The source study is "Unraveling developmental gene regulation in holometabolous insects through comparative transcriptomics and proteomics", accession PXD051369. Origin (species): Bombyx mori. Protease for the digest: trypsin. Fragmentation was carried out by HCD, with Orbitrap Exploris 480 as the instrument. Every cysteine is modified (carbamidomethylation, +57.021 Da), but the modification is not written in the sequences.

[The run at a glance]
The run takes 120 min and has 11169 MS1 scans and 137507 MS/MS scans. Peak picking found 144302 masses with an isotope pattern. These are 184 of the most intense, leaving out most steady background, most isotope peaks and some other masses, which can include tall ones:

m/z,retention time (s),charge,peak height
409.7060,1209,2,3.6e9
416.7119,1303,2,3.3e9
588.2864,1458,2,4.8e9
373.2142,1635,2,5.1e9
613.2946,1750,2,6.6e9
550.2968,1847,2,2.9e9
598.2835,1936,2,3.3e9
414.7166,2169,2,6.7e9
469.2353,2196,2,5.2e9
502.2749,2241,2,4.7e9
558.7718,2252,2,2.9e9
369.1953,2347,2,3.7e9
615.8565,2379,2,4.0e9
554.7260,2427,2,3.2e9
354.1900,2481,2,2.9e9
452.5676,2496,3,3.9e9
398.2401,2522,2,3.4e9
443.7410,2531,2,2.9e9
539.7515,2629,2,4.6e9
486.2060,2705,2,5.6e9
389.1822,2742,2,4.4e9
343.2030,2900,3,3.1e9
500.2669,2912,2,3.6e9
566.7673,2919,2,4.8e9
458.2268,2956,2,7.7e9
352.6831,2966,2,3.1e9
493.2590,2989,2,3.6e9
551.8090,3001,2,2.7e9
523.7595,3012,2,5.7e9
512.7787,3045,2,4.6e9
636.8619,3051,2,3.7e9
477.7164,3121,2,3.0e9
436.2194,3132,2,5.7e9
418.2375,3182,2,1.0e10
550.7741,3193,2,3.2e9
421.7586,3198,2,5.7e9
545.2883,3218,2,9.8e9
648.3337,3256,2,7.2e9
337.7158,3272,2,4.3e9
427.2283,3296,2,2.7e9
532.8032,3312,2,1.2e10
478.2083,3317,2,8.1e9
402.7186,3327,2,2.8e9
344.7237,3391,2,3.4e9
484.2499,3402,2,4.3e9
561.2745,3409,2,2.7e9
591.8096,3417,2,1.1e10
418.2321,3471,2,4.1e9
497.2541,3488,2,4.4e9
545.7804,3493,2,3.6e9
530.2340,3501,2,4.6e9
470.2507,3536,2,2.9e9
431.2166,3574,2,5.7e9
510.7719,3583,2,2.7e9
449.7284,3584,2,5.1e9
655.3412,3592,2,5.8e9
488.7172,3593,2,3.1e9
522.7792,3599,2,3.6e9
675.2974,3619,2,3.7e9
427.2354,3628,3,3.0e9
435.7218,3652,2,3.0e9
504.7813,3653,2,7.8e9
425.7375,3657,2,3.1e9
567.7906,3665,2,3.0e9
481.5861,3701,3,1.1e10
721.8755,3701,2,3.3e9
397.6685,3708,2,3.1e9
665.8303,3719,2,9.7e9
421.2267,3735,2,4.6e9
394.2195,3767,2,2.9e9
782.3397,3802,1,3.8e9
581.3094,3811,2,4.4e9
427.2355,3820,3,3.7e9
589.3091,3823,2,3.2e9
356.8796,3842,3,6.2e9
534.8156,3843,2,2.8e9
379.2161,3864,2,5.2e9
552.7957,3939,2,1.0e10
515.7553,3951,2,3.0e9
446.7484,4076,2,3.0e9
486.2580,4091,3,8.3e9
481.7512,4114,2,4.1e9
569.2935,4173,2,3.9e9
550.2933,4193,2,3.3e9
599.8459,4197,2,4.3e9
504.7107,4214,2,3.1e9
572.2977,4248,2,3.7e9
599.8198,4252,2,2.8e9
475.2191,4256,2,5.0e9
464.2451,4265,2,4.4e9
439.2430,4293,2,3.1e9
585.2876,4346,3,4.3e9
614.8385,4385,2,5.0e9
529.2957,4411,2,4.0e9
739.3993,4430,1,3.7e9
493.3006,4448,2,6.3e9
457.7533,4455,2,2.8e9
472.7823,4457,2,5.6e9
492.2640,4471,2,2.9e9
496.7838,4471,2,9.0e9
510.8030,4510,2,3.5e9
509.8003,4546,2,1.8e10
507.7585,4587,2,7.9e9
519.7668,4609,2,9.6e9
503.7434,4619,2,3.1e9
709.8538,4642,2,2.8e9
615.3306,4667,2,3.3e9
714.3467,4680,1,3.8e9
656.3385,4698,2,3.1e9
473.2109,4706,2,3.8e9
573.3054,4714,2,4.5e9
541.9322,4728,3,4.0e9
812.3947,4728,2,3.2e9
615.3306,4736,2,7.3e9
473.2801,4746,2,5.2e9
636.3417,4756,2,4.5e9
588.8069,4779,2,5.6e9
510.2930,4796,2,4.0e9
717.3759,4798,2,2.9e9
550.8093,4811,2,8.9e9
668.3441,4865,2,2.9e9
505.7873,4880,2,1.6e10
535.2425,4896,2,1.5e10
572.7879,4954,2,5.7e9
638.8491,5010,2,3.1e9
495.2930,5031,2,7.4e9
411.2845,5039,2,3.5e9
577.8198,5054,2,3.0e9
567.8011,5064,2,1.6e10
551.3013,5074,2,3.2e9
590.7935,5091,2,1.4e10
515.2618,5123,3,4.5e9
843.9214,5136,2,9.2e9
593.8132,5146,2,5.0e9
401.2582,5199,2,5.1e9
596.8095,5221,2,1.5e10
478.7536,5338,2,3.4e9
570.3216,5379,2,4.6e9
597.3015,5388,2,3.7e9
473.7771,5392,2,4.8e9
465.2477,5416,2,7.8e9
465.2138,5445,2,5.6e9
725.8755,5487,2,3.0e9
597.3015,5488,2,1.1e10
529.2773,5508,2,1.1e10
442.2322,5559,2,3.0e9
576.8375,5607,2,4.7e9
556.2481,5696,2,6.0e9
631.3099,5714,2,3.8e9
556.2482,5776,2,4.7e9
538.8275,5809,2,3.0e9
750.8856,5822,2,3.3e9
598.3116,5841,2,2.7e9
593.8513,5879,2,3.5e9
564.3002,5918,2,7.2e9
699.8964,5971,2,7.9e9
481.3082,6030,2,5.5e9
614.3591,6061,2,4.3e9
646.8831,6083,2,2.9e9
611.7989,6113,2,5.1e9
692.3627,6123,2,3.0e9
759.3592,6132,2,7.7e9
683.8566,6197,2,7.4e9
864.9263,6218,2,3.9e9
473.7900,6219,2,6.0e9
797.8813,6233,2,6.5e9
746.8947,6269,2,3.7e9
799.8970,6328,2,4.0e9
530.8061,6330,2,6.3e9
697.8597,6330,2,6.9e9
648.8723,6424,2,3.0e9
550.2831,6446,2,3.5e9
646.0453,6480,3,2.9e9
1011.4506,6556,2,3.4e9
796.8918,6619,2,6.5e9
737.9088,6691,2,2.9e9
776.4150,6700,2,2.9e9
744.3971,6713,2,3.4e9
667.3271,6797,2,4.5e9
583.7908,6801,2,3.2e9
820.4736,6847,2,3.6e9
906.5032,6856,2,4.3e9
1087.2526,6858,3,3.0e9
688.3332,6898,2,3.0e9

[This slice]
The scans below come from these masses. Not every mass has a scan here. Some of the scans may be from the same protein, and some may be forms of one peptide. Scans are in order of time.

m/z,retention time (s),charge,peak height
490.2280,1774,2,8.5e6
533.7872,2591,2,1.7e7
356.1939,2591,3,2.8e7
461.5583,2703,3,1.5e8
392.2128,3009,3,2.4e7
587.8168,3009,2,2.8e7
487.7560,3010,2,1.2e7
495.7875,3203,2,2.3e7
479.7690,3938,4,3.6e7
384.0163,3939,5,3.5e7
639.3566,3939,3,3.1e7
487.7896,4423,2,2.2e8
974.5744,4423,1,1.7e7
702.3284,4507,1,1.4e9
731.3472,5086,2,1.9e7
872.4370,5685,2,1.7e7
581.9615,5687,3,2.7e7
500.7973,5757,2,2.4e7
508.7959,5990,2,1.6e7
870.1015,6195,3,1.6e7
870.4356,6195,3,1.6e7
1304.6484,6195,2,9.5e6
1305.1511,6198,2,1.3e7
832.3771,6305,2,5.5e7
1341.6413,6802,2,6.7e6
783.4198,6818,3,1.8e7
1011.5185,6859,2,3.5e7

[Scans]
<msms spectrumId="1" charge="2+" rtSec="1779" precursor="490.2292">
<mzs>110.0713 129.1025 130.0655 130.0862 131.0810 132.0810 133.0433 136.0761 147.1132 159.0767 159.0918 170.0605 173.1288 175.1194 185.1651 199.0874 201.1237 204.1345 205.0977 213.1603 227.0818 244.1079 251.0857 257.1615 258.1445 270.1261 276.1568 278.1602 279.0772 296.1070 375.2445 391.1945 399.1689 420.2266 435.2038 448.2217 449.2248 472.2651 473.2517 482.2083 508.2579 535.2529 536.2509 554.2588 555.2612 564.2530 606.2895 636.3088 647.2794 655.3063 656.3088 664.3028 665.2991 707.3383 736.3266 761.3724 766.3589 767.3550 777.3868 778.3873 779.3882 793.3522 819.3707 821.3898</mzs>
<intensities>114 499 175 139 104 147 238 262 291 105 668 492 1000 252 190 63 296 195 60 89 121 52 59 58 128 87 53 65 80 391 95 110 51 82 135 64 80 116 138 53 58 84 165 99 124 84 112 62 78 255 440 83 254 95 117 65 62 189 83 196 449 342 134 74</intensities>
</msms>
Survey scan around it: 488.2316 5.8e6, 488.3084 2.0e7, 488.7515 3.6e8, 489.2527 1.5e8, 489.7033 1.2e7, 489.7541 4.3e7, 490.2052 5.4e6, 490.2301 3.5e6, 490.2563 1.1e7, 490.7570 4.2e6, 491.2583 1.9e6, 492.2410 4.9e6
Matched peaks: 147.1132 is y1, 420.2266 is y3, 535.2529 is y4, 606.2895 is y5, 707.3383 is y6, 159.0767 is b2, 129.1025 is y1-H2O, 130.0862 is y1-NH3, 131.0810 is a2, 159.0918 is immonium W
ID: ASNTADSWK, 99%
Another precursor seems to contribute: WGAETCQK (2+), giving 244.1079 is b2, 435.2038 is y3, 536.2509 is y4, 665.2991 is y5, 736.3266 is y6, 793.3522 is y7

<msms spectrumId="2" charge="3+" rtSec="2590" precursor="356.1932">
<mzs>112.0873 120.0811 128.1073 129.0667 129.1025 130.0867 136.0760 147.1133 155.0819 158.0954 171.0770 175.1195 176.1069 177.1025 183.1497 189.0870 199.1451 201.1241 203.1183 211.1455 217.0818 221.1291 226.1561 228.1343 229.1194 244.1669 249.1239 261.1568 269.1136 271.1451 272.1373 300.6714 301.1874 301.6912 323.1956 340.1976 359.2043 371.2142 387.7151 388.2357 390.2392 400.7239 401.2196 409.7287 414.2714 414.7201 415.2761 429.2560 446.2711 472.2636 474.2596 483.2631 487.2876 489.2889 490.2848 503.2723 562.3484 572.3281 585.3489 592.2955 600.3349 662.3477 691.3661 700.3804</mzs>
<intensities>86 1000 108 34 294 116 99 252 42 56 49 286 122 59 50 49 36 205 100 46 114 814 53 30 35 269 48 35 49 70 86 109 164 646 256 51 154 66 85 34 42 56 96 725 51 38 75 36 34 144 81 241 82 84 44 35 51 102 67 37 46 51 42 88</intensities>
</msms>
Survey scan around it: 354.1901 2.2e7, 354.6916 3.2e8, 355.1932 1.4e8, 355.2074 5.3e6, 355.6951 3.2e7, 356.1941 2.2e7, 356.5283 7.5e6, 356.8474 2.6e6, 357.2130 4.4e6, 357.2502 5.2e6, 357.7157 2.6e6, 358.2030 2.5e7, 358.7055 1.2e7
Matched peaks: 175.1195 is y1, 489.2889 is y4, 301.6912 is y5++, 359.2043 is y6++, 409.7287 is y7++, 483.2631 is y8++, 249.1239 is b2, 158.0954 is y1-NH3, 371.2142 is y3-NH3, 472.2636 is y4-NH3, 585.3489 is y5-NH3, 700.3804 is y6-NH3, 400.7239 is y7-H2O++, 401.2196 is y7-NH3++, 474.2596 is y8-H2O++, 221.1291 is a2, 189.0870 is int TD-CO, 201.1241 is int DL-CO, 217.0818 is int TD, 229.1194 is int DL, 112.0873 is immonium R-NH3, 120.0811 is immonium F
ID: TFTDLTGRR, 99%

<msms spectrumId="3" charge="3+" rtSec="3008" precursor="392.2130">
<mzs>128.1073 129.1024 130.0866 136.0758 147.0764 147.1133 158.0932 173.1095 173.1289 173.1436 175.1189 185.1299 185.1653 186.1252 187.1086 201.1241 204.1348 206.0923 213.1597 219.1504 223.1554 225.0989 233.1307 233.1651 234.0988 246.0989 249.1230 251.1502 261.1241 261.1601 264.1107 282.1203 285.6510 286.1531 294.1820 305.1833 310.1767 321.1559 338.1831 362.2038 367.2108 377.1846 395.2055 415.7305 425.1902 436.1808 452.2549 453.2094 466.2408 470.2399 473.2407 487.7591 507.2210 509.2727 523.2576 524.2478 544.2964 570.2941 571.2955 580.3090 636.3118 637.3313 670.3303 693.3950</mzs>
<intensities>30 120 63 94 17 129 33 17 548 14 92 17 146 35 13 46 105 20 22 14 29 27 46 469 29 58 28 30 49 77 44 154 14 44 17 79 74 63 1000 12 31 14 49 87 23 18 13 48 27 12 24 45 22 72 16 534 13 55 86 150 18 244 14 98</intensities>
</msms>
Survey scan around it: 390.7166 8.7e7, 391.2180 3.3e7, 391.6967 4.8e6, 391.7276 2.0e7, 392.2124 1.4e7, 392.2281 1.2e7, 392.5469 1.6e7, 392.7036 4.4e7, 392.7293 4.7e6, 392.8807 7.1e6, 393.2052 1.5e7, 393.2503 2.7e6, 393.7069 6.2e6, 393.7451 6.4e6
Matched peaks: 147.1133 is y1, 204.1348 is y2, 305.1833 is y3, 452.2549 is y4, 509.2727 is y5, 580.3090 is y6, 693.3950 is y7, 415.7305 is y8++, 487.7591 is y10++, 544.2964 is y11++, 201.1241 is b2, 129.1024 is y1-H2O, 130.0866 is y1-NH3, 186.1252 is y2-H2O, 187.1086 is y2-NH3, 173.1289 is a2, 264.1107 is int GSH-H2O, 282.1203 is int GSH, 338.1831 is int SHI, 377.1846 is int AGFT, 395.2055 is int LGSH
ID: SLGSHIAGFTGK, 99%

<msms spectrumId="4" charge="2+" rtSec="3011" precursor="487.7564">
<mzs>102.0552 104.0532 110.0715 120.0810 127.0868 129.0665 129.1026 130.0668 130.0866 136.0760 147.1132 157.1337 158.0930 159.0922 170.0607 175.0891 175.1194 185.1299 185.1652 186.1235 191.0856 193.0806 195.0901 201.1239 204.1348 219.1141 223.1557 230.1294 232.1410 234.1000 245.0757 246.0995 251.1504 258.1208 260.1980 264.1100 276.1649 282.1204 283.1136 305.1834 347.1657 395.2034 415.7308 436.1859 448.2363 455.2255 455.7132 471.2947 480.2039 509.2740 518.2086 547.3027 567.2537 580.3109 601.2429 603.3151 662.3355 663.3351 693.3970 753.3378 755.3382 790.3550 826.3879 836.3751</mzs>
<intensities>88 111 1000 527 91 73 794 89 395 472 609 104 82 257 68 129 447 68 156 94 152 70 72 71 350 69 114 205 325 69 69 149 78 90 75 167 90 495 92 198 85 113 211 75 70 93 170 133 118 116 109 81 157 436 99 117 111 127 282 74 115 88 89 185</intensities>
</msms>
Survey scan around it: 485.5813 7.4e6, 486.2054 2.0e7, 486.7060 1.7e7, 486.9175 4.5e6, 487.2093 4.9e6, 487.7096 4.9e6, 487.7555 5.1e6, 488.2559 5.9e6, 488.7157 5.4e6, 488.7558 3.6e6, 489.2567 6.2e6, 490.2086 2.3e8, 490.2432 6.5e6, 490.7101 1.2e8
Against scan 3, the neutral mass is about 200.12 Da lighter. The two peak together, so the shorter may have broken off the longer in the ion source. Shared peaks include scan 3's y1, y2, y3, y5, y6, y7 and y8++.
Matched peaks: 147.1132 is y1, 204.1348 is y2, 305.1834 is y3, 509.2740 is y5, 580.3109 is y6, 693.3970 is y7, 415.7308 is y8++, 282.1204 is b3, 395.2034 is b4, 129.1026 is y1-H2O, 130.0866 is y1-NH3, 186.1235 is y2-H2O, 264.1100 is b3-H2O, 448.2363 is b5-H2O, 129.0665 is int AG, 157.1337 is int IA-CO, 185.1299 is int IA, 223.1557 is int HI-CO, 251.1504 is int HI, 110.0715 is immonium H, 120.0810 is immonium F
ID: GSHIAGFTGK, 99%

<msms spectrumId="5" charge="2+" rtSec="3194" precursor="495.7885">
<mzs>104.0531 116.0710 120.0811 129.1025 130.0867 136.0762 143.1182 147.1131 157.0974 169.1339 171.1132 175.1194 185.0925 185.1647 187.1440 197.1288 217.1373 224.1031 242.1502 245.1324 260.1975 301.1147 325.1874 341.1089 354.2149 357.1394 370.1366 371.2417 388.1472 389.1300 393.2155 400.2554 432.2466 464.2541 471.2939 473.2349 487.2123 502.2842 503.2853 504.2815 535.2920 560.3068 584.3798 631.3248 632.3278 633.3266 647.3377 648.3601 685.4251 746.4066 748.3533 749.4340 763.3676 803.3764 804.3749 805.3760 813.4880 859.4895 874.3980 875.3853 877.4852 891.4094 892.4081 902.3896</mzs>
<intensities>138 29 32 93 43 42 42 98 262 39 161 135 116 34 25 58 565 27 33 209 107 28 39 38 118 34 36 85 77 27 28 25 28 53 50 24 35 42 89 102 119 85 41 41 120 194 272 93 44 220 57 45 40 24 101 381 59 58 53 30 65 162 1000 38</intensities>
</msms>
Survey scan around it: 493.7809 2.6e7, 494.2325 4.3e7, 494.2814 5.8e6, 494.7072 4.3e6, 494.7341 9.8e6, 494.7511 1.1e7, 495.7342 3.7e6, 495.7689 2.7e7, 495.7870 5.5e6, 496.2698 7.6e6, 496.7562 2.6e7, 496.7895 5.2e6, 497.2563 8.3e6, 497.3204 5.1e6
Matched peaks: 147.1131 is y1, 393.2155 is y3, 464.2541 is y4, 535.2920 is y5, 877.4852 is y9, 171.1132 is b2, 242.1502 is b3, 129.1025 is y1-H2O, 130.0867 is y1-NH3, 400.2554 is y4-CH4SO, 471.2939 is y5-CH4SO, 584.3798 is y6-CH4SO, 685.4251 is y7-CH4SO, 813.4880 is y9-CH4SO, 325.1874 is b4-H2O, 143.1182 is a2, 104.0531 is immonium M
ID: LGATLAAM(+15.99)VK, 90%
Another precursor seems to contribute: MLVSGAGDIK (2+), giving 245.1324 is b2, 260.1975 is y2, 432.2466 is y4, 503.2853 is y5, 560.3068 is y6, 647.3377 is y7, 746.4066 is y8, 859.4895 is y9

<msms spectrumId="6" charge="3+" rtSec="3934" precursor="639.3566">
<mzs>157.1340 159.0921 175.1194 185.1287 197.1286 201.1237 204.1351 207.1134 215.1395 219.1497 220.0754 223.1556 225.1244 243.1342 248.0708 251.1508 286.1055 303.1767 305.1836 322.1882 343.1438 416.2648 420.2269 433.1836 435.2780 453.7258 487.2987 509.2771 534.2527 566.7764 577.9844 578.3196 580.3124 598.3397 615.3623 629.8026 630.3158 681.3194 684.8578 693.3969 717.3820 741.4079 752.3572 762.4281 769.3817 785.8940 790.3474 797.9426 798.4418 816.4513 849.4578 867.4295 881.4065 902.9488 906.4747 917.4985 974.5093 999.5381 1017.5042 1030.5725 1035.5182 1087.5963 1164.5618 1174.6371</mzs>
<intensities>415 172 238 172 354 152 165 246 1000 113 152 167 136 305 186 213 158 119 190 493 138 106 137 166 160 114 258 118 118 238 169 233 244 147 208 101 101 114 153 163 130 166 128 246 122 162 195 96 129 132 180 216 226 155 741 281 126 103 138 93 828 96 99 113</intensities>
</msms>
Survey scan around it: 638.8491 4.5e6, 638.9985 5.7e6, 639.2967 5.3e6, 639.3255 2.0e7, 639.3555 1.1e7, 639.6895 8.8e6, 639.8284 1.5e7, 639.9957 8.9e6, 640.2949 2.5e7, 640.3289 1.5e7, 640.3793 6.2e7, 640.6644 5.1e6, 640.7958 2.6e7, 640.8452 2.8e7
Compared with scan 3, this peptide measures about 741.43 Da heavier. Recurring here: scan 3's y2, y3, y5, y6 and y7.
Matched peaks: 204.1351 is y2, 305.1836 is y3, 509.2771 is y5, 580.3124 is y6, 693.3969 is y7, 917.4985 is y9, 974.5093 is y10, 1087.5963 is y11, 1174.6371 is y12, 684.8578 is y14++, 741.4079 is y15++, 797.9426 is y16++, 577.9844 is y17+++, 185.1287 is b2, 322.1882 is b3, 435.2780 is b4, 157.1340 is a2, 578.3196 is y17+++ M+1, 798.4418 is y16++ M+1
ID: AIHLIGHSLGSHIAGFTGK, 99%

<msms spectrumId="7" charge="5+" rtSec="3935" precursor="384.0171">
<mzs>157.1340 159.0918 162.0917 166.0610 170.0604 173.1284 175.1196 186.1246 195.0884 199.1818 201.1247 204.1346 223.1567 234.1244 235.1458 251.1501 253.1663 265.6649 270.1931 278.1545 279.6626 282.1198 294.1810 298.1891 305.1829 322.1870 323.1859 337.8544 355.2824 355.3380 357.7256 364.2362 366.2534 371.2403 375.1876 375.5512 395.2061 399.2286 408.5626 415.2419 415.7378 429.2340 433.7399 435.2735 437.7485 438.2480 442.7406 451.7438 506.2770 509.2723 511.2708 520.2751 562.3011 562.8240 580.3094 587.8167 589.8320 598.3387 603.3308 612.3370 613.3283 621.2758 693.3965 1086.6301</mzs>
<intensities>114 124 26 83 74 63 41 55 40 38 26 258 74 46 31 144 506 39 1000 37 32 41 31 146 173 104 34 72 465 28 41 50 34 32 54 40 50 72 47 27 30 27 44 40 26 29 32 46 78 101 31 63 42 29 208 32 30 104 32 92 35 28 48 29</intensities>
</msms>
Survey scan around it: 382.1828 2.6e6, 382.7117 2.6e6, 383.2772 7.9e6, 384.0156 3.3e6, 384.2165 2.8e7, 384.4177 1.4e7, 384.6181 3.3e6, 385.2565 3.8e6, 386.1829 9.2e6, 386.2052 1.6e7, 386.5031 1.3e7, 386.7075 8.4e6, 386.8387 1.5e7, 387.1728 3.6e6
Same neutral mass as scan 6, at another charge and at about the same time. Shared peaks include scan 6's b3, b4, y2, y3, y5, y6 and y7.
Matched peaks: 204.1346 is y2, 305.1829 is y3, 509.2723 is y5, 580.3094 is y6, 693.3965 is y7, 415.7378 is y8++, 587.8167 is y12++, 322.1870 is b3, 435.2735 is b4, 415.2419 is b8++, 612.3370 is b12++, 408.5626 is b12+++, 186.1246 is y2-H2O, 562.3011 is y6-H2O, 603.3308 is b12-H2O++, 157.1340 is a2, 282.1198 is int GHS, 364.2362 is int IHL, 395.2061 is int IGHS
ID: AIHLIGHSLGSHIAGFTGK, 99%

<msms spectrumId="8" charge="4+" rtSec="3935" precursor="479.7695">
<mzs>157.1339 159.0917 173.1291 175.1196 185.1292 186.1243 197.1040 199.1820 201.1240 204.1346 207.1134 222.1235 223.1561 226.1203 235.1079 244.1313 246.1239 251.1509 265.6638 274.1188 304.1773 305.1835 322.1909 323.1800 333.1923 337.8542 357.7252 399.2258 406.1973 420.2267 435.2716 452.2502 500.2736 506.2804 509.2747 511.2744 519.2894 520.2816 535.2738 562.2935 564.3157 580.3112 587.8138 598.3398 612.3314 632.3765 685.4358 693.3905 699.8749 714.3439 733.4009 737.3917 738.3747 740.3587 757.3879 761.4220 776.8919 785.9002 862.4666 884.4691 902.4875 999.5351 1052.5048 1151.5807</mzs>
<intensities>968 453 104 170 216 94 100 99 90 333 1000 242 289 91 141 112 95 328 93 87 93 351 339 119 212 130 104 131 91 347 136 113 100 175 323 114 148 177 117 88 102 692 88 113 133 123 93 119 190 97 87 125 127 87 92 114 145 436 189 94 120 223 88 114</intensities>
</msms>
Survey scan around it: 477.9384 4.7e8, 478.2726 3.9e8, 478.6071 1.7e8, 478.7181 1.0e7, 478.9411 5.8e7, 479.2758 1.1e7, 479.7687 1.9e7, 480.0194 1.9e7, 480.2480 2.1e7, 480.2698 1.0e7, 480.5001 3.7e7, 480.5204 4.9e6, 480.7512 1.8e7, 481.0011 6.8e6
The same neutral mass as scan 7, in a different charge state and at about the same time. Shared peaks include scan 7's b4, b12++, y2, y3, y5, y6, y7 and y12++.
Matched peaks: 204.1346 is y2, 305.1835 is y3, 452.2502 is y4, 509.2747 is y5, 580.3112 is y6, 693.3905 is y7, 587.8138 is y12++, 185.1292 is b2, 322.1909 is b3, 435.2716 is b4, 612.3314 is b12++, 186.1243 is y2-H2O, 562.2935 is y6-H2O, 304.1773 is b3-H2O, 157.1339 is a2
ID: AIHLIGHSLGSHIAGFTGK, 99%
Another precursor seems to contribute: IAYGDGVDKHTELVSWK (4+), giving 333.1923 is y2, 420.2267 is y3, 519.2894 is y4, 632.3765 is y5, 761.4220 is y6, 862.4666 is y7

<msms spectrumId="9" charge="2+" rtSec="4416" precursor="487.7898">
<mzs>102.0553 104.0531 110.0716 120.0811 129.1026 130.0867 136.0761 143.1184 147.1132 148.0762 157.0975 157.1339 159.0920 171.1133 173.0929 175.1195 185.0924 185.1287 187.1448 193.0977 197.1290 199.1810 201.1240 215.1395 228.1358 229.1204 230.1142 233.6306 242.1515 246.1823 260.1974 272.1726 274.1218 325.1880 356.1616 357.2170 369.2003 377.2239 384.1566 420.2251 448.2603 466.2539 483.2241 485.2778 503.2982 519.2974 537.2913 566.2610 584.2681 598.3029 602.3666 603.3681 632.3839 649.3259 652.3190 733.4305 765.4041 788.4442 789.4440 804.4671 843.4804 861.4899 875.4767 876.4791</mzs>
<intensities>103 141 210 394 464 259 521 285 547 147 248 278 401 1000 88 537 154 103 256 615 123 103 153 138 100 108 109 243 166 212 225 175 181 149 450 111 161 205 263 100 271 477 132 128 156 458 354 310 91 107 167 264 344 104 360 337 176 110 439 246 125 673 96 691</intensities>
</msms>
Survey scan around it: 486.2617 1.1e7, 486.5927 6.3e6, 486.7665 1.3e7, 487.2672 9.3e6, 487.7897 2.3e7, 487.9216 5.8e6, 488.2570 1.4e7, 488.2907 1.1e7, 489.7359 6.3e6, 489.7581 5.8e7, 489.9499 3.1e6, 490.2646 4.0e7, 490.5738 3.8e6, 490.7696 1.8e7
Compared with scan 5, the neutral mass is about 16.00 Da lighter. Shared peaks include scan 5's b2, b3 and y1. Shifted by that mass: that scan's y3 to 377.2239, y4 to 448.2603, y5 to 519.2974, y9 to 861.4899.
Matched peaks: 147.1132 is y1, 246.1823 is y2, 377.2239 is y3, 448.2603 is y4, 519.2974 is y5, 632.3839 is y6, 733.4305 is y7, 804.4671 is y8, 861.4899 is y9, 171.1133 is b2, 242.1515 is b3, 129.1026 is y1-H2O, 130.0867 is y1-NH3, 843.4804 is y9-H2O, 325.1880 is b4-H2O, 143.1184 is a2, 230.1142 is int GAT, 274.1218 is int AAM, 357.2170 is int ATLA, 104.0531 is immonium M
ID: LGATLAAMVK, 99%

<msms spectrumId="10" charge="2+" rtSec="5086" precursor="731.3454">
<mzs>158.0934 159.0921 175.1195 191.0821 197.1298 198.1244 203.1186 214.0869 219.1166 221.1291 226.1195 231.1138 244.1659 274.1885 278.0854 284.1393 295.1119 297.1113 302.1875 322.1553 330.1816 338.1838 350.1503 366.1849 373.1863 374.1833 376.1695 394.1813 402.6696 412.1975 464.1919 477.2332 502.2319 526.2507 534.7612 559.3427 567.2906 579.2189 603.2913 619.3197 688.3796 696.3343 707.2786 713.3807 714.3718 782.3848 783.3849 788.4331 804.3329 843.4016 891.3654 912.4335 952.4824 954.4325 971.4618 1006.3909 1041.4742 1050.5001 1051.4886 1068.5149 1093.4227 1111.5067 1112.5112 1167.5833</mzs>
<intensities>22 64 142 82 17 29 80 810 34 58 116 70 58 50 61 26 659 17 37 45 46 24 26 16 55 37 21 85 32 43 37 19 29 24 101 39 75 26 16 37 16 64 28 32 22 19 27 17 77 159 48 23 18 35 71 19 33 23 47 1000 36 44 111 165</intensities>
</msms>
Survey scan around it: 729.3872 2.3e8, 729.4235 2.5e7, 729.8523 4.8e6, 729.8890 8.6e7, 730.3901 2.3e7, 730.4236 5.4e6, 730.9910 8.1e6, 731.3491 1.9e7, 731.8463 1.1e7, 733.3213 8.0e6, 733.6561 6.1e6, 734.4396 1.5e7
Matched peaks: 175.1195 is y1, 338.1838 is y2, 567.2906 is y4, 696.3343 is y5, 843.4016 is y6, 971.4618 is y7, 1068.5149 is y8, 534.7612 is y8++, 1167.5833 is y9, 295.1119 is b2, 394.1813 is b3, 158.0934 is y1-NH3, 954.4325 is y7-NH3, 477.2332 is y7-H2O++, 1050.5001 is y8-H2O, 1051.4886 is y8-NH3, 526.2507 is y8-NH3++, 231.1138 is b2-CH4SO, 330.1816 is b3-CH4SO, 376.1695 is b3-H2O, 366.1849 is a3, 197.1298 is int VP, 198.1244 is int PQ-CO, 226.1195 is int PQ, 373.1863 is int PQF, 502.2319 is int PQFE
ID: FM(+15.99)VPQFETQYR, 99%
Another precursor seems to contribute: TFKPWQYFSDSPQDCER (3+), giving 464.1919 is y3, 579.2189 is y4, 707.2786 is y5, 804.3329 is y6, 891.3654 is y7, 1006.3909 is y8, 1093.4227 is y9

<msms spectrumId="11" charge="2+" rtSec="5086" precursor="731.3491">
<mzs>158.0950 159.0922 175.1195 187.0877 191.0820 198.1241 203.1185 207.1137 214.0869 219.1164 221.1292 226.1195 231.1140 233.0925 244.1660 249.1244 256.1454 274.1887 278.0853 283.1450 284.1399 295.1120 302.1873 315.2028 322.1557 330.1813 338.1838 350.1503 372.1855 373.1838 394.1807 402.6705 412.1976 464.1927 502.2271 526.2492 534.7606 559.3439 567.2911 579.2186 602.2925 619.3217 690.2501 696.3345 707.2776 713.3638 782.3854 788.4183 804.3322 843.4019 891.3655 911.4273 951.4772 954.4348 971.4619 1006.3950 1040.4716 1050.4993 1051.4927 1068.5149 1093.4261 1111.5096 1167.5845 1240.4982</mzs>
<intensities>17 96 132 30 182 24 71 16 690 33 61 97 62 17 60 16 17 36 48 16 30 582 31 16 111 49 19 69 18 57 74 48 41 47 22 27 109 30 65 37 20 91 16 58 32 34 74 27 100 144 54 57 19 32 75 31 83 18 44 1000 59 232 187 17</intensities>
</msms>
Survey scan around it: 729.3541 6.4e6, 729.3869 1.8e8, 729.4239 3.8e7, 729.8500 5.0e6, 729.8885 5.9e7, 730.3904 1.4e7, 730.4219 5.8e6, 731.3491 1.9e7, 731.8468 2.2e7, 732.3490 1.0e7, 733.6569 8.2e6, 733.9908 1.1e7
The same precursor as scan 10 and at about the same time. Shared peaks include scan 10's y2, y4, y5, y6, y7, y8, y8++ and y9.
Matched peaks: 175.1195 is y1, 338.1838 is y2, 567.2911 is y4, 696.3345 is y5, 843.4019 is y6, 971.4619 is y7, 1068.5149 is y8, 534.7606 is y8++, 1167.5845 is y9, 295.1120 is b2, 394.1807 is b3, 158.0950 is y1-NH3, 954.4348 is y7-NH3, 1050.4993 is y8-H2O, 1051.4927 is y8-NH3, 526.2492 is y8-NH3++, 231.1140 is b2-CH4SO, 330.1813 is b3-CH4SO, 198.1241 is int PQ-CO, 226.1195 is int PQ
ID: FM(+15.99)VPQFETQYR, 99%
Another precursor seems to contribute: TFKPWQYFSDSPQDCER (3+), giving 249.1244 is b2, 464.1927 is y3, 579.2186 is y4, 707.2776 is y5, 804.3322 is y6, 891.3655 is y7, 951.4772 is b7, 1006.3950 is y8, 1093.4261 is y9, 1240.4982 is y10

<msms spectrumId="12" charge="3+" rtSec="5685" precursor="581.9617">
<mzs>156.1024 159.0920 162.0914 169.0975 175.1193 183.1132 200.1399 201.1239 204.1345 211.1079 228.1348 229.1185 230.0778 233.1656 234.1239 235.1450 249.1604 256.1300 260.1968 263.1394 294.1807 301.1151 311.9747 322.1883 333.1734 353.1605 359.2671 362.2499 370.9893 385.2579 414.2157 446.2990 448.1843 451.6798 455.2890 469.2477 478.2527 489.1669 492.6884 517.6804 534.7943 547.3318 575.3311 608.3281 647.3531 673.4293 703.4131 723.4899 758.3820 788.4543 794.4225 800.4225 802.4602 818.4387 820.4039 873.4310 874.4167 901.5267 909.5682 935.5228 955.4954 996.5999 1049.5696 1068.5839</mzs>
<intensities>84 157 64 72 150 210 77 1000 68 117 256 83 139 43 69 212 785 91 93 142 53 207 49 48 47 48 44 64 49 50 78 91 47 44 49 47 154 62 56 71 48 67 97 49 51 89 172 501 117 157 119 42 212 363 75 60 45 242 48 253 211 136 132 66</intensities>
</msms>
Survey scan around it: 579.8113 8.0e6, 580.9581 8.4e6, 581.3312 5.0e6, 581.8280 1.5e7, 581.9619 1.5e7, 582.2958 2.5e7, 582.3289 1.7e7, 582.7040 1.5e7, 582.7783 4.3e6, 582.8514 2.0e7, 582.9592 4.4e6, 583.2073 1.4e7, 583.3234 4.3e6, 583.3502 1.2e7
Matched peaks: 175.1193 is y1, 703.4131 is y7, 818.4387 is y8, 955.4954 is y9, 478.2527 is y9++, 1068.5839 is y10, 534.7943 is y10++, 608.3281 is y11++, 758.3820 is y14++, 229.1185 is b2, 800.4225 is y8-H2O, 469.2477 is y9-H2O++, 211.1079 is b2-H2O, 201.1239 is a2, 301.1151 is int DNA, 448.1843 is int DNAF
ID: DIDNAFLHN(+0.98)GITSGLR, 90%

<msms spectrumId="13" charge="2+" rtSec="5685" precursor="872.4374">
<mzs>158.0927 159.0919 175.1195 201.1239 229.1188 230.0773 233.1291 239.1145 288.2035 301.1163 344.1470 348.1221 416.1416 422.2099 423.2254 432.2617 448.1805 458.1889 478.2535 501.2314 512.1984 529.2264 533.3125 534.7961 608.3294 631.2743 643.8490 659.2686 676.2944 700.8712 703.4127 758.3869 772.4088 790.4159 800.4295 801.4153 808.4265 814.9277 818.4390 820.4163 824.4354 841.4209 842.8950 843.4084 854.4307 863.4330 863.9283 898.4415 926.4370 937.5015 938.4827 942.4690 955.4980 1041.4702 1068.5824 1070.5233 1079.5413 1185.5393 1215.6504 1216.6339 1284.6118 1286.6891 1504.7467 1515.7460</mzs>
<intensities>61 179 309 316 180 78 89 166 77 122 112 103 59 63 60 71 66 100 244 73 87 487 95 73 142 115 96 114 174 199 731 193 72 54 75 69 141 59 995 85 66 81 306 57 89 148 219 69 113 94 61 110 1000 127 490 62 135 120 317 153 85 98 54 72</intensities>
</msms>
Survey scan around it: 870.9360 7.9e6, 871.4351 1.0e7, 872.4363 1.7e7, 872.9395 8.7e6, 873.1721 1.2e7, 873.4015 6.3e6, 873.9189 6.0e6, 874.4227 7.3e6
The same neutral mass as scan 12, at another charge and at about the same time. The peaks in common include scan 12's y7, y8, y9, y9++, y10, y10++, y11++ and y14++.
Matched peaks: 175.1195 is y1, 288.2035 is y2, 432.2617 is y4, 703.4127 is y7, 818.4390 is y8, 955.4980 is y9, 478.2535 is y9++, 1068.5824 is y10, 534.7961 is y10++, 1215.6504 is y11, 608.3294 is y11++, 1286.6891 is y12, 643.8490 is y12++, 700.8712 is y13++, 758.3869 is y14++, 814.9277 is y15++, 229.1188 is b2, 344.1470 is b3, 458.1889 is b4, 529.2264 is b5, 676.2944 is b6, 926.4370 is b8, 1041.4702 is b9, 158.0927 is y1-NH3, 800.4295 is y8-H2O, 801.4153 is y8-NH3, 512.1984 is b5-NH3, 659.2686 is b6-NH3, 201.1239 is a2, 501.2314 is a5, 898.4415 is a8, 863.4330 is precursor-H2O++, 863.9283 is precursor-NH3++, 230.0773 is int DN, 301.1163 is int DNA, 448.1805 is int DNAF
ID: DIDNAFLHN(+0.98)GITSGLR, 99%

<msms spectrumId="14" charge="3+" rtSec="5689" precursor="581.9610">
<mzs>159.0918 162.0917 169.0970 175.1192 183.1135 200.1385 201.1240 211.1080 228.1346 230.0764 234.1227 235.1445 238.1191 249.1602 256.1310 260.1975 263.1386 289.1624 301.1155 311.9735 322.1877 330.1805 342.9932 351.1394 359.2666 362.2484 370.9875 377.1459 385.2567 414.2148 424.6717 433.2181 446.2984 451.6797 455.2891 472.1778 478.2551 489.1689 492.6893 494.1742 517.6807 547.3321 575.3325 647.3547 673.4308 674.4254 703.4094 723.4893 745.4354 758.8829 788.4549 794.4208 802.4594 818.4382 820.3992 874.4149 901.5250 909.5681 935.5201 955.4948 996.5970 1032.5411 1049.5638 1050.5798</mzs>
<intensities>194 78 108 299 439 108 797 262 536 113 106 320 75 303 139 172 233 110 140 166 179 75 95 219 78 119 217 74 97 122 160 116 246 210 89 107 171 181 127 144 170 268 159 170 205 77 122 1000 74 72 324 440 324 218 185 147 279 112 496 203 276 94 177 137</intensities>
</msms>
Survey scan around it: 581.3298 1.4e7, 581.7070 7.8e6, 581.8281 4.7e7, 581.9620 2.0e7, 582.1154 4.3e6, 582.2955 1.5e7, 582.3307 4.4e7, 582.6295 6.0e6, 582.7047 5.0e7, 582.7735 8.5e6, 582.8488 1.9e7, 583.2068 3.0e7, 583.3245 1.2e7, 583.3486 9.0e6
The same neutral mass as scan 13, in a different charge state and at about the same time. Shared peaks include that scan's y1, y7, y8, y9 and y9++.
Matched peaks: 175.1192 is y1, 703.4094 is y7, 818.4382 is y8, 955.4948 is y9, 478.2551 is y9++, 1050.5798 is y10-H2O, 211.1080 is b2-H2O, 201.1240 is a2
ID: DIDNAFLHN(+0.98)GITSGLR, 50%

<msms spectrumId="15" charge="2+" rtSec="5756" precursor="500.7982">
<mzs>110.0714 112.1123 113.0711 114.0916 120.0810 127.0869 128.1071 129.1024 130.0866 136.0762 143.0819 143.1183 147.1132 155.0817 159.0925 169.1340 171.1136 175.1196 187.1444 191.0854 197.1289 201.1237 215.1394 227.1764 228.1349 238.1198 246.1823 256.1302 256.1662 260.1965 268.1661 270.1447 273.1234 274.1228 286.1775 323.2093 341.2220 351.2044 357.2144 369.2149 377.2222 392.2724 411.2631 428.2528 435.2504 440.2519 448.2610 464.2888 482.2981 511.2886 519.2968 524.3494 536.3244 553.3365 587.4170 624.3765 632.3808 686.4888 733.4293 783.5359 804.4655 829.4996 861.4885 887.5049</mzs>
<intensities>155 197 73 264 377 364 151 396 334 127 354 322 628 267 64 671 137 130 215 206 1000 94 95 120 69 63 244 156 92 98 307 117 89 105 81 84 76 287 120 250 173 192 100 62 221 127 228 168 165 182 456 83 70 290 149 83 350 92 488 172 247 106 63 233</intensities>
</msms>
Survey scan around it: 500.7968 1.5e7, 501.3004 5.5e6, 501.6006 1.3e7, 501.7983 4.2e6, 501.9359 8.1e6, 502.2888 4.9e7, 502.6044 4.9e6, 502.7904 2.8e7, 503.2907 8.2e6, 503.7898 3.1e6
Relative to scan 9, this peptide measures about 26.02 Da heavier. The peaks in common include that scan's y2, y3, y4, y5, y6, y7, y8 and y9. Moved by the same mass: that scan's b2 to 197.1289, b3 to 268.1661.
Matched peaks: 147.1132 is y1, 246.1823 is y2, 377.2222 is y3, 448.2610 is y4, 519.2968 is y5, 632.3808 is y6, 733.4293 is y7, 804.4655 is y8, 861.4885 is y9, 197.1289 is b2, 268.1661 is b3, 369.2149 is b4, 482.2981 is b5, 553.3365 is b6, 624.3765 is b7, 129.1024 is y1-H2O, 130.0866 is y1-NH3, 351.2044 is b4-H2O, 464.2888 is b5-H2O, 112.1123 is a1, 169.1340 is a2, 341.2220 is a4, 143.0819 is int AA, 187.1444 is int TL-CO, 215.1394 is int TL, 256.1662 is int LAA, 274.1228 is int AAM, 286.1775 is int ATL, 357.2144 is int ATLA
ID: (+26.02)-LGATLAAMVK, 85%

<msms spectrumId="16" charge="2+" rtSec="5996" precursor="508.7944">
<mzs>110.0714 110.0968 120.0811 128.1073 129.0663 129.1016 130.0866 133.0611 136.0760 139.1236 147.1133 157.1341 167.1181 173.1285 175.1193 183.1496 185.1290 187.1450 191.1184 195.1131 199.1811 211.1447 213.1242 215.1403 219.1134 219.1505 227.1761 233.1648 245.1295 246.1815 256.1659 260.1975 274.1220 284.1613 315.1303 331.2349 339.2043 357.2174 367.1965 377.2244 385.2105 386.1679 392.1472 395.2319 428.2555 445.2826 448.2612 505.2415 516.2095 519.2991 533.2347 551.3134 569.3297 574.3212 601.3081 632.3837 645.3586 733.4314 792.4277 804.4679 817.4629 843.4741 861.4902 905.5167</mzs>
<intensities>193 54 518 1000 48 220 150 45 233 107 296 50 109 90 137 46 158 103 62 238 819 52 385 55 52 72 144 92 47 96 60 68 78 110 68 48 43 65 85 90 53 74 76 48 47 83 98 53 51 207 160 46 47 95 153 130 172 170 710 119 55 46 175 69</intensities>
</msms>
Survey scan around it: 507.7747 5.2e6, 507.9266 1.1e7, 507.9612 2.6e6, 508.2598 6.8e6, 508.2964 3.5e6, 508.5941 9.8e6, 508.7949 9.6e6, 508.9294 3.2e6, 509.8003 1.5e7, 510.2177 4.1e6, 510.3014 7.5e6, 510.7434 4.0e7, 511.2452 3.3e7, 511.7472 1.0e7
Relative to scan 9, this peptide measures about 42.01 Da heavier. Shared peaks include that scan's y2, y3, y4, y5, y6, y7, y8 and y9. Shifted by that mass: scan 9's b2 to 213.1242, b3 to 284.1613.
Matched peaks: 147.1133 is y1, 246.1815 is y2, 377.2244 is y3, 448.2612 is y4, 519.2991 is y5, 632.3837 is y6, 733.4314 is y7, 804.4679 is y8, 861.4902 is y9, 213.1242 is b2, 284.1613 is b3, 385.2105 is b4, 569.3297 is b6, 129.1016 is y1-H2O, 130.0866 is y1-NH3, 843.4741 is y9-H2O, 195.1131 is b2-H2O, 367.1965 is b4-H2O, 128.1073 is a1, 185.1290 is a2, 256.1659 is a3, 357.2174 is a4, 129.0663 is int GA, 187.1450 is int TL-CO, 215.1403 is int TL, 274.1220 is int AAM
ID: (+42.01)-LGATLAAMVK, 85%

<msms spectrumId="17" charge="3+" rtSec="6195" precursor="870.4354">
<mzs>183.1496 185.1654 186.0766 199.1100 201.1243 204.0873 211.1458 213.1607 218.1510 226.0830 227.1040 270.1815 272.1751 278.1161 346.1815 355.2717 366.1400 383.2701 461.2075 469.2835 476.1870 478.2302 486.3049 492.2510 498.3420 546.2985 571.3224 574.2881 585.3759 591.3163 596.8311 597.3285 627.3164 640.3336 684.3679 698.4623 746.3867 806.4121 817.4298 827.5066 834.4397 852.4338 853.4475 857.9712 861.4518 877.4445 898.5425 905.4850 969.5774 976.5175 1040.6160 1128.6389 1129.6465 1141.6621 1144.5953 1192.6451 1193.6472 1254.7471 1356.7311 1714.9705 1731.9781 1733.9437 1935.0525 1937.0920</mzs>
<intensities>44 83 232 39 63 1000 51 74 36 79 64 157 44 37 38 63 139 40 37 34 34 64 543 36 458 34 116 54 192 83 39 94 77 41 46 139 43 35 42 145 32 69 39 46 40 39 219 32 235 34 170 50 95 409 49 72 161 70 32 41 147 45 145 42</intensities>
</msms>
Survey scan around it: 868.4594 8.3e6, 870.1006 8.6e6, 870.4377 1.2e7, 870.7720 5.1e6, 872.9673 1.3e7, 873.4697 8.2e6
Matched peaks: 486.3049 is y4, 585.3759 is y5, 698.4623 is y6, 827.5066 is y7, 898.5425 is y8, 969.5774 is y9, 1040.6160 is y10, 1141.6621 is y11, 1254.7471 is y12, 201.1243 is b2, 478.2302 is b4, 591.3163 is b5, 834.4397 is b8, 905.4850 is b9, 469.2835 is y4-NH3, 346.1815 is b3-H2O, 461.2075 is b4-NH3, 574.2881 is b5-NH3, 186.0766 is oxonium HexNAc-H2O, 204.0873 is oxonium HexNAc, 366.1400 is oxonium HexHexNAc, 1731.9781 is Y0, 1935.0525 is Y1, 183.1496 is int PL-CO, 185.1654 is int LV-CO, 211.1458 is int PL, 213.1607 is int LV, 278.1161 is int YN, 492.2510 is int TYNI
ID: VTYNITAAAELVPLTR plus an N-glycan near 876 Da; its composition is open, taking the precursor as the M+1 isotope peak, 90%

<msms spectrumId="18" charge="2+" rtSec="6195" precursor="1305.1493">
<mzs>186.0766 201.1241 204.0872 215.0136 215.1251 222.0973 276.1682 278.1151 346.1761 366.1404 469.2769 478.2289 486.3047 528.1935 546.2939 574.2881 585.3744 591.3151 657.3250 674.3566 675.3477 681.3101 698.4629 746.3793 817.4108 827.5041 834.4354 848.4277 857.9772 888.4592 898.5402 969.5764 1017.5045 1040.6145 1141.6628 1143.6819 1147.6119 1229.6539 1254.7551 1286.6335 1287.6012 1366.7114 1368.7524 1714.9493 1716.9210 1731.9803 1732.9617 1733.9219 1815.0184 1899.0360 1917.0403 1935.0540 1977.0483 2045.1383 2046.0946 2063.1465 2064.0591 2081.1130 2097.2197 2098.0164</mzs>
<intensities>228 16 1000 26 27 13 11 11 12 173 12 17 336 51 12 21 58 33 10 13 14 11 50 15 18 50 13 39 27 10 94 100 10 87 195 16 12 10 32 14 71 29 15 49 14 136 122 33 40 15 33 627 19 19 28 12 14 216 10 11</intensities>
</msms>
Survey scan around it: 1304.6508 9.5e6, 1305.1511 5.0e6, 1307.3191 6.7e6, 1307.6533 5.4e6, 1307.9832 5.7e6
Matched peaks: 276.1682 is y2, 486.3047 is y4, 585.3744 is y5, 698.4629 is y6, 827.5041 is y7, 898.5402 is y8, 969.5764 is y9, 1040.6145 is y10, 1141.6628 is y11, 1254.7551 is y12, 201.1241 is b2, 478.2289 is b4, 591.3151 is b5, 834.4354 is b8, 1147.6119 is b11, 469.2769 is y4-NH3, 346.1761 is b3-H2O, 574.2881 is b5-NH3, 674.3566 is b6-H2O, 746.3793 is b7-NH3, 817.4108 is b8-NH3, 888.4592 is b9-NH3, 1017.5045 is b10-NH3, 1229.6539 is b12-NH3, 186.0766 is oxonium HexNAc-H2O, 204.0872 is oxonium HexNAc, 366.1404 is oxonium HexHexNAc, 528.1935 is oxonium Hex2HexNAc, 1731.9803 is Y0, 1935.0540 is Y1, 2081.1130 is Y1+Fuc, 278.1151 is int YN
ID: VTYN(+876.32)ITAAAELVPLTR at M+1, 90%

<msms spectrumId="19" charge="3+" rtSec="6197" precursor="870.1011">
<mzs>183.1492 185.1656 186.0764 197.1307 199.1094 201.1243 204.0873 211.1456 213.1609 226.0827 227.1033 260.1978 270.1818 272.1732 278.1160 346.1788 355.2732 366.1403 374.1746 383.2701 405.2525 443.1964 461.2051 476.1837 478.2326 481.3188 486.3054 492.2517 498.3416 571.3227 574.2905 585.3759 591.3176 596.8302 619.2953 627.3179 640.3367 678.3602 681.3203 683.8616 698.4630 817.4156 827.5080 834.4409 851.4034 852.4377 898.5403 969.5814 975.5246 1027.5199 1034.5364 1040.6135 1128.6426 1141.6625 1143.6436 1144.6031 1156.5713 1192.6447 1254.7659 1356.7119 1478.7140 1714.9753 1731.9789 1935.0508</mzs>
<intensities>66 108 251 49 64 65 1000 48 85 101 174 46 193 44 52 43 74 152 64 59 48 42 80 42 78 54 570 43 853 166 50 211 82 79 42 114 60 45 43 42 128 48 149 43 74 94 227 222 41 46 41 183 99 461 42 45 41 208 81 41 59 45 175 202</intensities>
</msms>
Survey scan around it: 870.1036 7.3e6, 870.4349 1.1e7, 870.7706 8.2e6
Matched peaks: 486.3054 is y4, 585.3759 is y5, 698.4630 is y6, 827.5080 is y7, 898.5403 is y8, 969.5814 is y9, 1040.6135 is y10, 1141.6625 is y11, 1254.7659 is y12, 201.1243 is b2, 478.2326 is b4, 591.3176 is b5, 834.4409 is b8, 405.2525 is y7-H2O++, 346.1788 is b3-H2O, 461.2051 is b4-NH3, 574.2905 is b5-NH3, 817.4156 is b8-NH3, 186.0764 is oxonium HexNAc-H2O, 204.0873 is oxonium HexNAc, 366.1403 is oxonium HexHexNAc, 1731.9789 is Y0, 1935.0508 is Y1, 183.1492 is int PL-CO, 185.1656 is int LV-CO, 197.1307 is int VP, 211.1456 is int PL, 213.1609 is int LV, 278.1160 is int YN, 492.2517 is int TYNI
ID: VTYNITAAAELVPLTR, glycosylated (about 876 Da of glycan, composition uncertain), 90%

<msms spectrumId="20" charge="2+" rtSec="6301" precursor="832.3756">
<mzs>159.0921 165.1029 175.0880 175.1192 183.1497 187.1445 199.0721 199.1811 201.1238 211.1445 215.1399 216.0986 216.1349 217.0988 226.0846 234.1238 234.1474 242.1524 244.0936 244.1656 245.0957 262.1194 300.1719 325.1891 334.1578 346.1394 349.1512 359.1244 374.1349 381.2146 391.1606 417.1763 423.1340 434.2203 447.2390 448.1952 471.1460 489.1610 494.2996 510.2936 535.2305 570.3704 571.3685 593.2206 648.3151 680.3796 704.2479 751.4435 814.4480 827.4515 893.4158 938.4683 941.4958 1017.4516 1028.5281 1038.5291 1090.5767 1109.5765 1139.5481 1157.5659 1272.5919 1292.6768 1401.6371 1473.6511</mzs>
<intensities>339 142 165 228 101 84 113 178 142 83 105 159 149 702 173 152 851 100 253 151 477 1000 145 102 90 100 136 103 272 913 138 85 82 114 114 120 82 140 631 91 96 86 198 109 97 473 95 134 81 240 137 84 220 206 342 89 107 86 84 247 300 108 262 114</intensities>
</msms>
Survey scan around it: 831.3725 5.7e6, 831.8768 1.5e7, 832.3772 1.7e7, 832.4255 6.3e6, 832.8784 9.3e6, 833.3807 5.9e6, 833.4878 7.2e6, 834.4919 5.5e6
Matched peaks: 234.1474 is y2, 381.2146 is y3, 494.2996 is y4, 680.3796 is y5, 827.4515 is y6, 941.4958 is y7, 1028.5281 is y8, 1157.5659 is y9, 1272.5919 is y10, 1401.6371 is y11, 262.1194 is b2, 391.1606 is b3, 216.1349 is y2-H2O, 1139.5481 is y9-H2O, 245.0957 is b2-NH3, 374.1349 is b3-NH3, 489.1610 is b4-NH3, 704.2479 is b6-H2O, 234.1238 is a2, 216.0986 is int NE-CO, 226.0846 is int NE-H2O, 244.0936 is int NE, 300.1719 is int WL, 334.1578 is int FW, 349.1512 is int SNF, 447.2390 is int FWL, 535.2305 is int SNFW, 159.0921 is immonium W
ID: FNEDESNFWLFSK at M+1, 99%

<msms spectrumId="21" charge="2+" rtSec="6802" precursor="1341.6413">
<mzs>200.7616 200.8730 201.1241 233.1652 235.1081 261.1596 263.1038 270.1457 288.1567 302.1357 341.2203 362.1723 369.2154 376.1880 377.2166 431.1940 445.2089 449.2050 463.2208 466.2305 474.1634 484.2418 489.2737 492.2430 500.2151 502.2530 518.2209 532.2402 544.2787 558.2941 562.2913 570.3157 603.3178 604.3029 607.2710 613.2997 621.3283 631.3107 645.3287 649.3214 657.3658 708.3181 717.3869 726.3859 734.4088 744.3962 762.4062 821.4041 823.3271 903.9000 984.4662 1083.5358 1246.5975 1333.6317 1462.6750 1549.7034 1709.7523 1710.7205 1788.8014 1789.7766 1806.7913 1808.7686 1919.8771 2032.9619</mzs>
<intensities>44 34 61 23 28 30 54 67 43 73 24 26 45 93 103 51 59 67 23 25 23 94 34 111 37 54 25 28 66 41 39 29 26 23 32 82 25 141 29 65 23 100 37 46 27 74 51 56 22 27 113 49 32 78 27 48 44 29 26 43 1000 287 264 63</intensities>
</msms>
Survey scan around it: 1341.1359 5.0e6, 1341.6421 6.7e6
Matched peaks: 377.2166 is y3, 492.2430 is y4, 607.2710 is y5, 708.3181 is y6, 821.4041 is y7, 984.4662 is y8, 1083.5358 is y9, 1246.5975 is y10, 1333.6317 is y11, 1462.6750 is y12, 1549.7034 is y13, 1709.7523 is y14, 1806.7913 is y15, 903.9000 is y15++, 1919.8771 is y16, 2032.9619 is y17, 201.1241 is b2, 288.1567 is b3, 502.2530 is b5, 649.3214 is b6, 762.4062 is b7, 1789.7766 is y15-NH3, 270.1457 is b3-H2O, 369.2154 is b4-H2O, 484.2418 is b5-H2O, 631.3107 is b6-H2O, 744.3962 is b7-H2O, 621.3283 is a6, 734.4088 is a7, 233.1652 is int FI-CO, 235.1081 is int DF-CO, 261.1596 is int FI, 263.1038 is int DF, 302.1357 is int SVD, 362.1723 is int VDF, 376.1880 is int DFI, 449.2050 is int SVDF, 474.1634 is int PCSE, 489.2737 is int DFIL
ID: SLSVDFILPCSESYVYITDDTTR at M+1, 99%

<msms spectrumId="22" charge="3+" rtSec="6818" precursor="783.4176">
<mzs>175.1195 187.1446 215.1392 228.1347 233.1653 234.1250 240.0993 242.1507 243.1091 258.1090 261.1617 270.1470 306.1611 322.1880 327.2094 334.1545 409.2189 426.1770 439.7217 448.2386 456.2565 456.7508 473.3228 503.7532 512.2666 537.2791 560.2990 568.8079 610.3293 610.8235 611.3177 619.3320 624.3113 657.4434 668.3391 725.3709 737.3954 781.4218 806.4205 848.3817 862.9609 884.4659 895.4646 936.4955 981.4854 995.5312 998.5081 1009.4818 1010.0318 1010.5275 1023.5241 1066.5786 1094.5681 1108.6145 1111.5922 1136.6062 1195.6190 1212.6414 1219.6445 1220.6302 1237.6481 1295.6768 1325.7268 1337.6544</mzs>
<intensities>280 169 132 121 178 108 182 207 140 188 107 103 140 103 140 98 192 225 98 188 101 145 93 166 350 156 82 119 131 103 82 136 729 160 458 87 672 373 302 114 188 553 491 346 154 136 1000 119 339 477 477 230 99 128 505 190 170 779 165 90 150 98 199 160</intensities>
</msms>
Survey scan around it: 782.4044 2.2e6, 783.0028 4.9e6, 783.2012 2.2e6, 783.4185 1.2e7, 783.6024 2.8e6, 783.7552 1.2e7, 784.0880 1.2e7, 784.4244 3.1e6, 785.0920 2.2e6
Matched peaks: 175.1195 is y1, 322.1880 is y2, 409.2189 is y3, 537.2791 is y4, 624.3113 is y5, 737.3954 is y6, 884.4659 is y7, 998.5081 is y8, 1111.5922 is y9, 1212.6414 is y10, 1325.7268 is y11, 456.2565 is b4, 668.3391 is b6, 781.4218 is b7, 895.4646 is b8, 448.2386 is b8++, 1023.5241 is b9, 512.2666 is b9++, 1136.6062 is b10, 568.8079 is b10++, 1237.6481 is b11, 619.3320 is b11++, 981.4854 is y8-NH3, 1094.5681 is y9-NH3, 1195.6190 is y10-NH3, 439.7217 is b8-NH3++, 503.7532 is b9-NH3++, 560.2990 is b10-NH3++, 1219.6445 is b11-H2O, 1220.6302 is b11-NH3, 610.3293 is b11-H2O++, 610.8235 is b11-NH3++, 995.5312 is a9, 1108.6145 is a10, 187.1446 is int LT-CO, 215.1392 is int LT, 228.1347 is int LN, 233.1653 is int FL-CO, 242.1507 is int QL, 243.1091 is int NQ, 261.1617 is int FL
ID: GIREPDLNQLTLNFLSQSFR, 99%

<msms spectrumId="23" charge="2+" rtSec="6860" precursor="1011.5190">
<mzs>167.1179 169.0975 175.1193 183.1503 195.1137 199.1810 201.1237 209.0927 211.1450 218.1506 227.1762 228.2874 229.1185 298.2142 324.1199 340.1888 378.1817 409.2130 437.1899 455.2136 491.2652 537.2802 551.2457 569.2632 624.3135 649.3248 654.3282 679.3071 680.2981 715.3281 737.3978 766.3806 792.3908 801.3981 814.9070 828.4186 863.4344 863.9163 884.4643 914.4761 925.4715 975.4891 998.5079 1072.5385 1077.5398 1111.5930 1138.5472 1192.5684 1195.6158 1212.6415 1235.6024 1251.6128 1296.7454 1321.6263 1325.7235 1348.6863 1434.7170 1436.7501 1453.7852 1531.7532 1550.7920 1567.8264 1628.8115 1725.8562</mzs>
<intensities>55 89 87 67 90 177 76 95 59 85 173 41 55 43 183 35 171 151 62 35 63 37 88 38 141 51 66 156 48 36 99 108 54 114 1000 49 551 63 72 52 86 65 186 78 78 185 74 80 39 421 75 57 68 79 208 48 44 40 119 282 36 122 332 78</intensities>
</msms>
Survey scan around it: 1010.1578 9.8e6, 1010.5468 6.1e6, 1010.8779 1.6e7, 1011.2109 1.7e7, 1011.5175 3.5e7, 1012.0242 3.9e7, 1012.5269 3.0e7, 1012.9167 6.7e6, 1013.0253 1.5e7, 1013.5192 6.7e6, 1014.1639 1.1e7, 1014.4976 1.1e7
Compared with scan 22, this peptide measures about 326.21 Da lighter. Recurring here: scan 22's y4, y5, y6, y7, y8, y9, y10 and y11. Shifted by that mass: that scan's b7 to 455.2136 (b4 here), b8 to 569.2632 (b5 here).
Matched peaks: 175.1193 is y1, 537.2802 is y4, 624.3135 is y5, 737.3978 is y6, 884.4643 is y7, 998.5079 is y8, 1111.5930 is y9, 1212.6415 is y10, 1325.7235 is y11, 1453.7852 is y12, 1567.8264 is y13, 455.2136 is b4, 569.2632 is b5, 1195.6158 is y10-NH3, 1436.7501 is y12-NH3, 1550.7920 is y13-NH3, 209.0927 is b2-H2O, 324.1199 is b3-H2O, 551.2457 is b5-H2O, 679.3071 is b6-H2O, 792.3908 is b7-H2O
ID: EPDLNQLTLNFLSQSFR, 99%

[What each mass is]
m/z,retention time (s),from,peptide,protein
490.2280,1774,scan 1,ASNTADSWK,Uncharacterized protein (A0A8R2R5E5)
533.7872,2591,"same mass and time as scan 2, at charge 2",TFTDLTGRR,Lipase domain-containing protein (A0A8R1WJH7)
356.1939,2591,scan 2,TFTDLTGRR,Lipase domain-containing protein (A0A8R1WJH7)
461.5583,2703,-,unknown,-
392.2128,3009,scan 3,SLGSHIAGFTGK,Lipase domain-containing protein (A0A8R1WJH7)
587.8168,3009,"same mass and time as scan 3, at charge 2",SLGSHIAGFTGK,Lipase domain-containing protein (A0A8R1WJH7)
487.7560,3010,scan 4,GSHIAGFTGK,Lipase domain-containing protein (A0A8R1WJH7)
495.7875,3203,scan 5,LGATLAAM(+15.99)VK,Lipase domain-containing protein (A0A8R1WJH7)
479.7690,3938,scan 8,AIHLIGHSLGSHIAGFTGK,Lipase domain-containing protein (A0A8R1WJH7)
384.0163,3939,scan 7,AIHLIGHSLGSHIAGFTGK,Lipase domain-containing protein (A0A8R1WJH7)
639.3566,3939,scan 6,AIHLIGHSLGSHIAGFTGK,Lipase domain-containing protein (A0A8R1WJH7)
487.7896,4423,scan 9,LGATLAAMVK,Lipase domain-containing protein (A0A8R1WJH7)
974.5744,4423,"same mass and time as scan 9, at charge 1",LGATLAAMVK,Lipase domain-containing protein (A0A8R1WJH7)
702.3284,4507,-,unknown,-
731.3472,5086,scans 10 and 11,FM(+15.99)VPQFETQYR,Uncharacterized protein (A0A8R2R5E5)
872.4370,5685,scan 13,DIDNAFLHN(+0.98)GITSGLR,Uncharacterized protein (A0A8R2R5E5)
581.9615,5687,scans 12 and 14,DIDNAFLHN(+0.98)GITSGLR,Uncharacterized protein (A0A8R2R5E5)
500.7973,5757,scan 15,(+26.02)-LGATLAAMVK,Lipase domain-containing protein (A0A8R1WJH7)
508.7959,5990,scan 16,(+42.01)-LGATLAAMVK,Lipase domain-containing protein (A0A8R1WJH7)
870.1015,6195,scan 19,"VTYNITAAAELVPLTR, glycosylated (about 876 Da of glycan, composition uncertain)",Lipase domain-containing protein (A0A8R1WJH7)
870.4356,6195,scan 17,"VTYNITAAAELVPLTR carrying about 876 Da of N-glycan of unsettled composition, taking the precursor as the M+1 isotope peak",Lipase domain-containing protein (A0A8R1WJH7)
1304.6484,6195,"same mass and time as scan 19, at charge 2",VTYNITAAAELVPLTR plus an N-glycan near 876 Da; its composition is open,Lipase domain-containing protein (A0A8R1WJH7)
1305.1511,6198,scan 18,VTYN(+876.32)ITAAAELVPLTR at M+1,Lipase domain-containing protein (A0A8R1WJH7)
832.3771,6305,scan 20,FNEDESNFWLFSK at M+1,Uncharacterized protein (A0A8R2R5E5)
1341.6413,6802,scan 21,SLSVDFILPCSESYVYITDDTTR at M+1,Uncharacterized protein (A0A8R2R5E5)
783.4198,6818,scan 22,GIREPDLNQLTLNFLSQSFR,Lipase domain-containing protein (A0A8R1WJH7)
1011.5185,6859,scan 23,EPDLNQLTLNFLSQSFR,Lipase domain-containing protein (A0A8R1WJH7)

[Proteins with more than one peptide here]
- Scans 1, 10, 11, 12, 13, 20 and 21: 5 peptides of Uncharacterized protein (693004, A0A8R2R5E5). These scans cover residues 175-213, 231-250 and 374-386 of its 426 residues. Scan 14 may belong here too.
- Scans 2, 3, 4, 5, 6, 7, 8, 9, 15, 16, 17, 18, 19, 22 and 23: 8 peptides of Lipase domain-containing protein (A0A8R1WJH7). These scans cover residues 70-105, 171-180 and 187-214 of its 371 residues.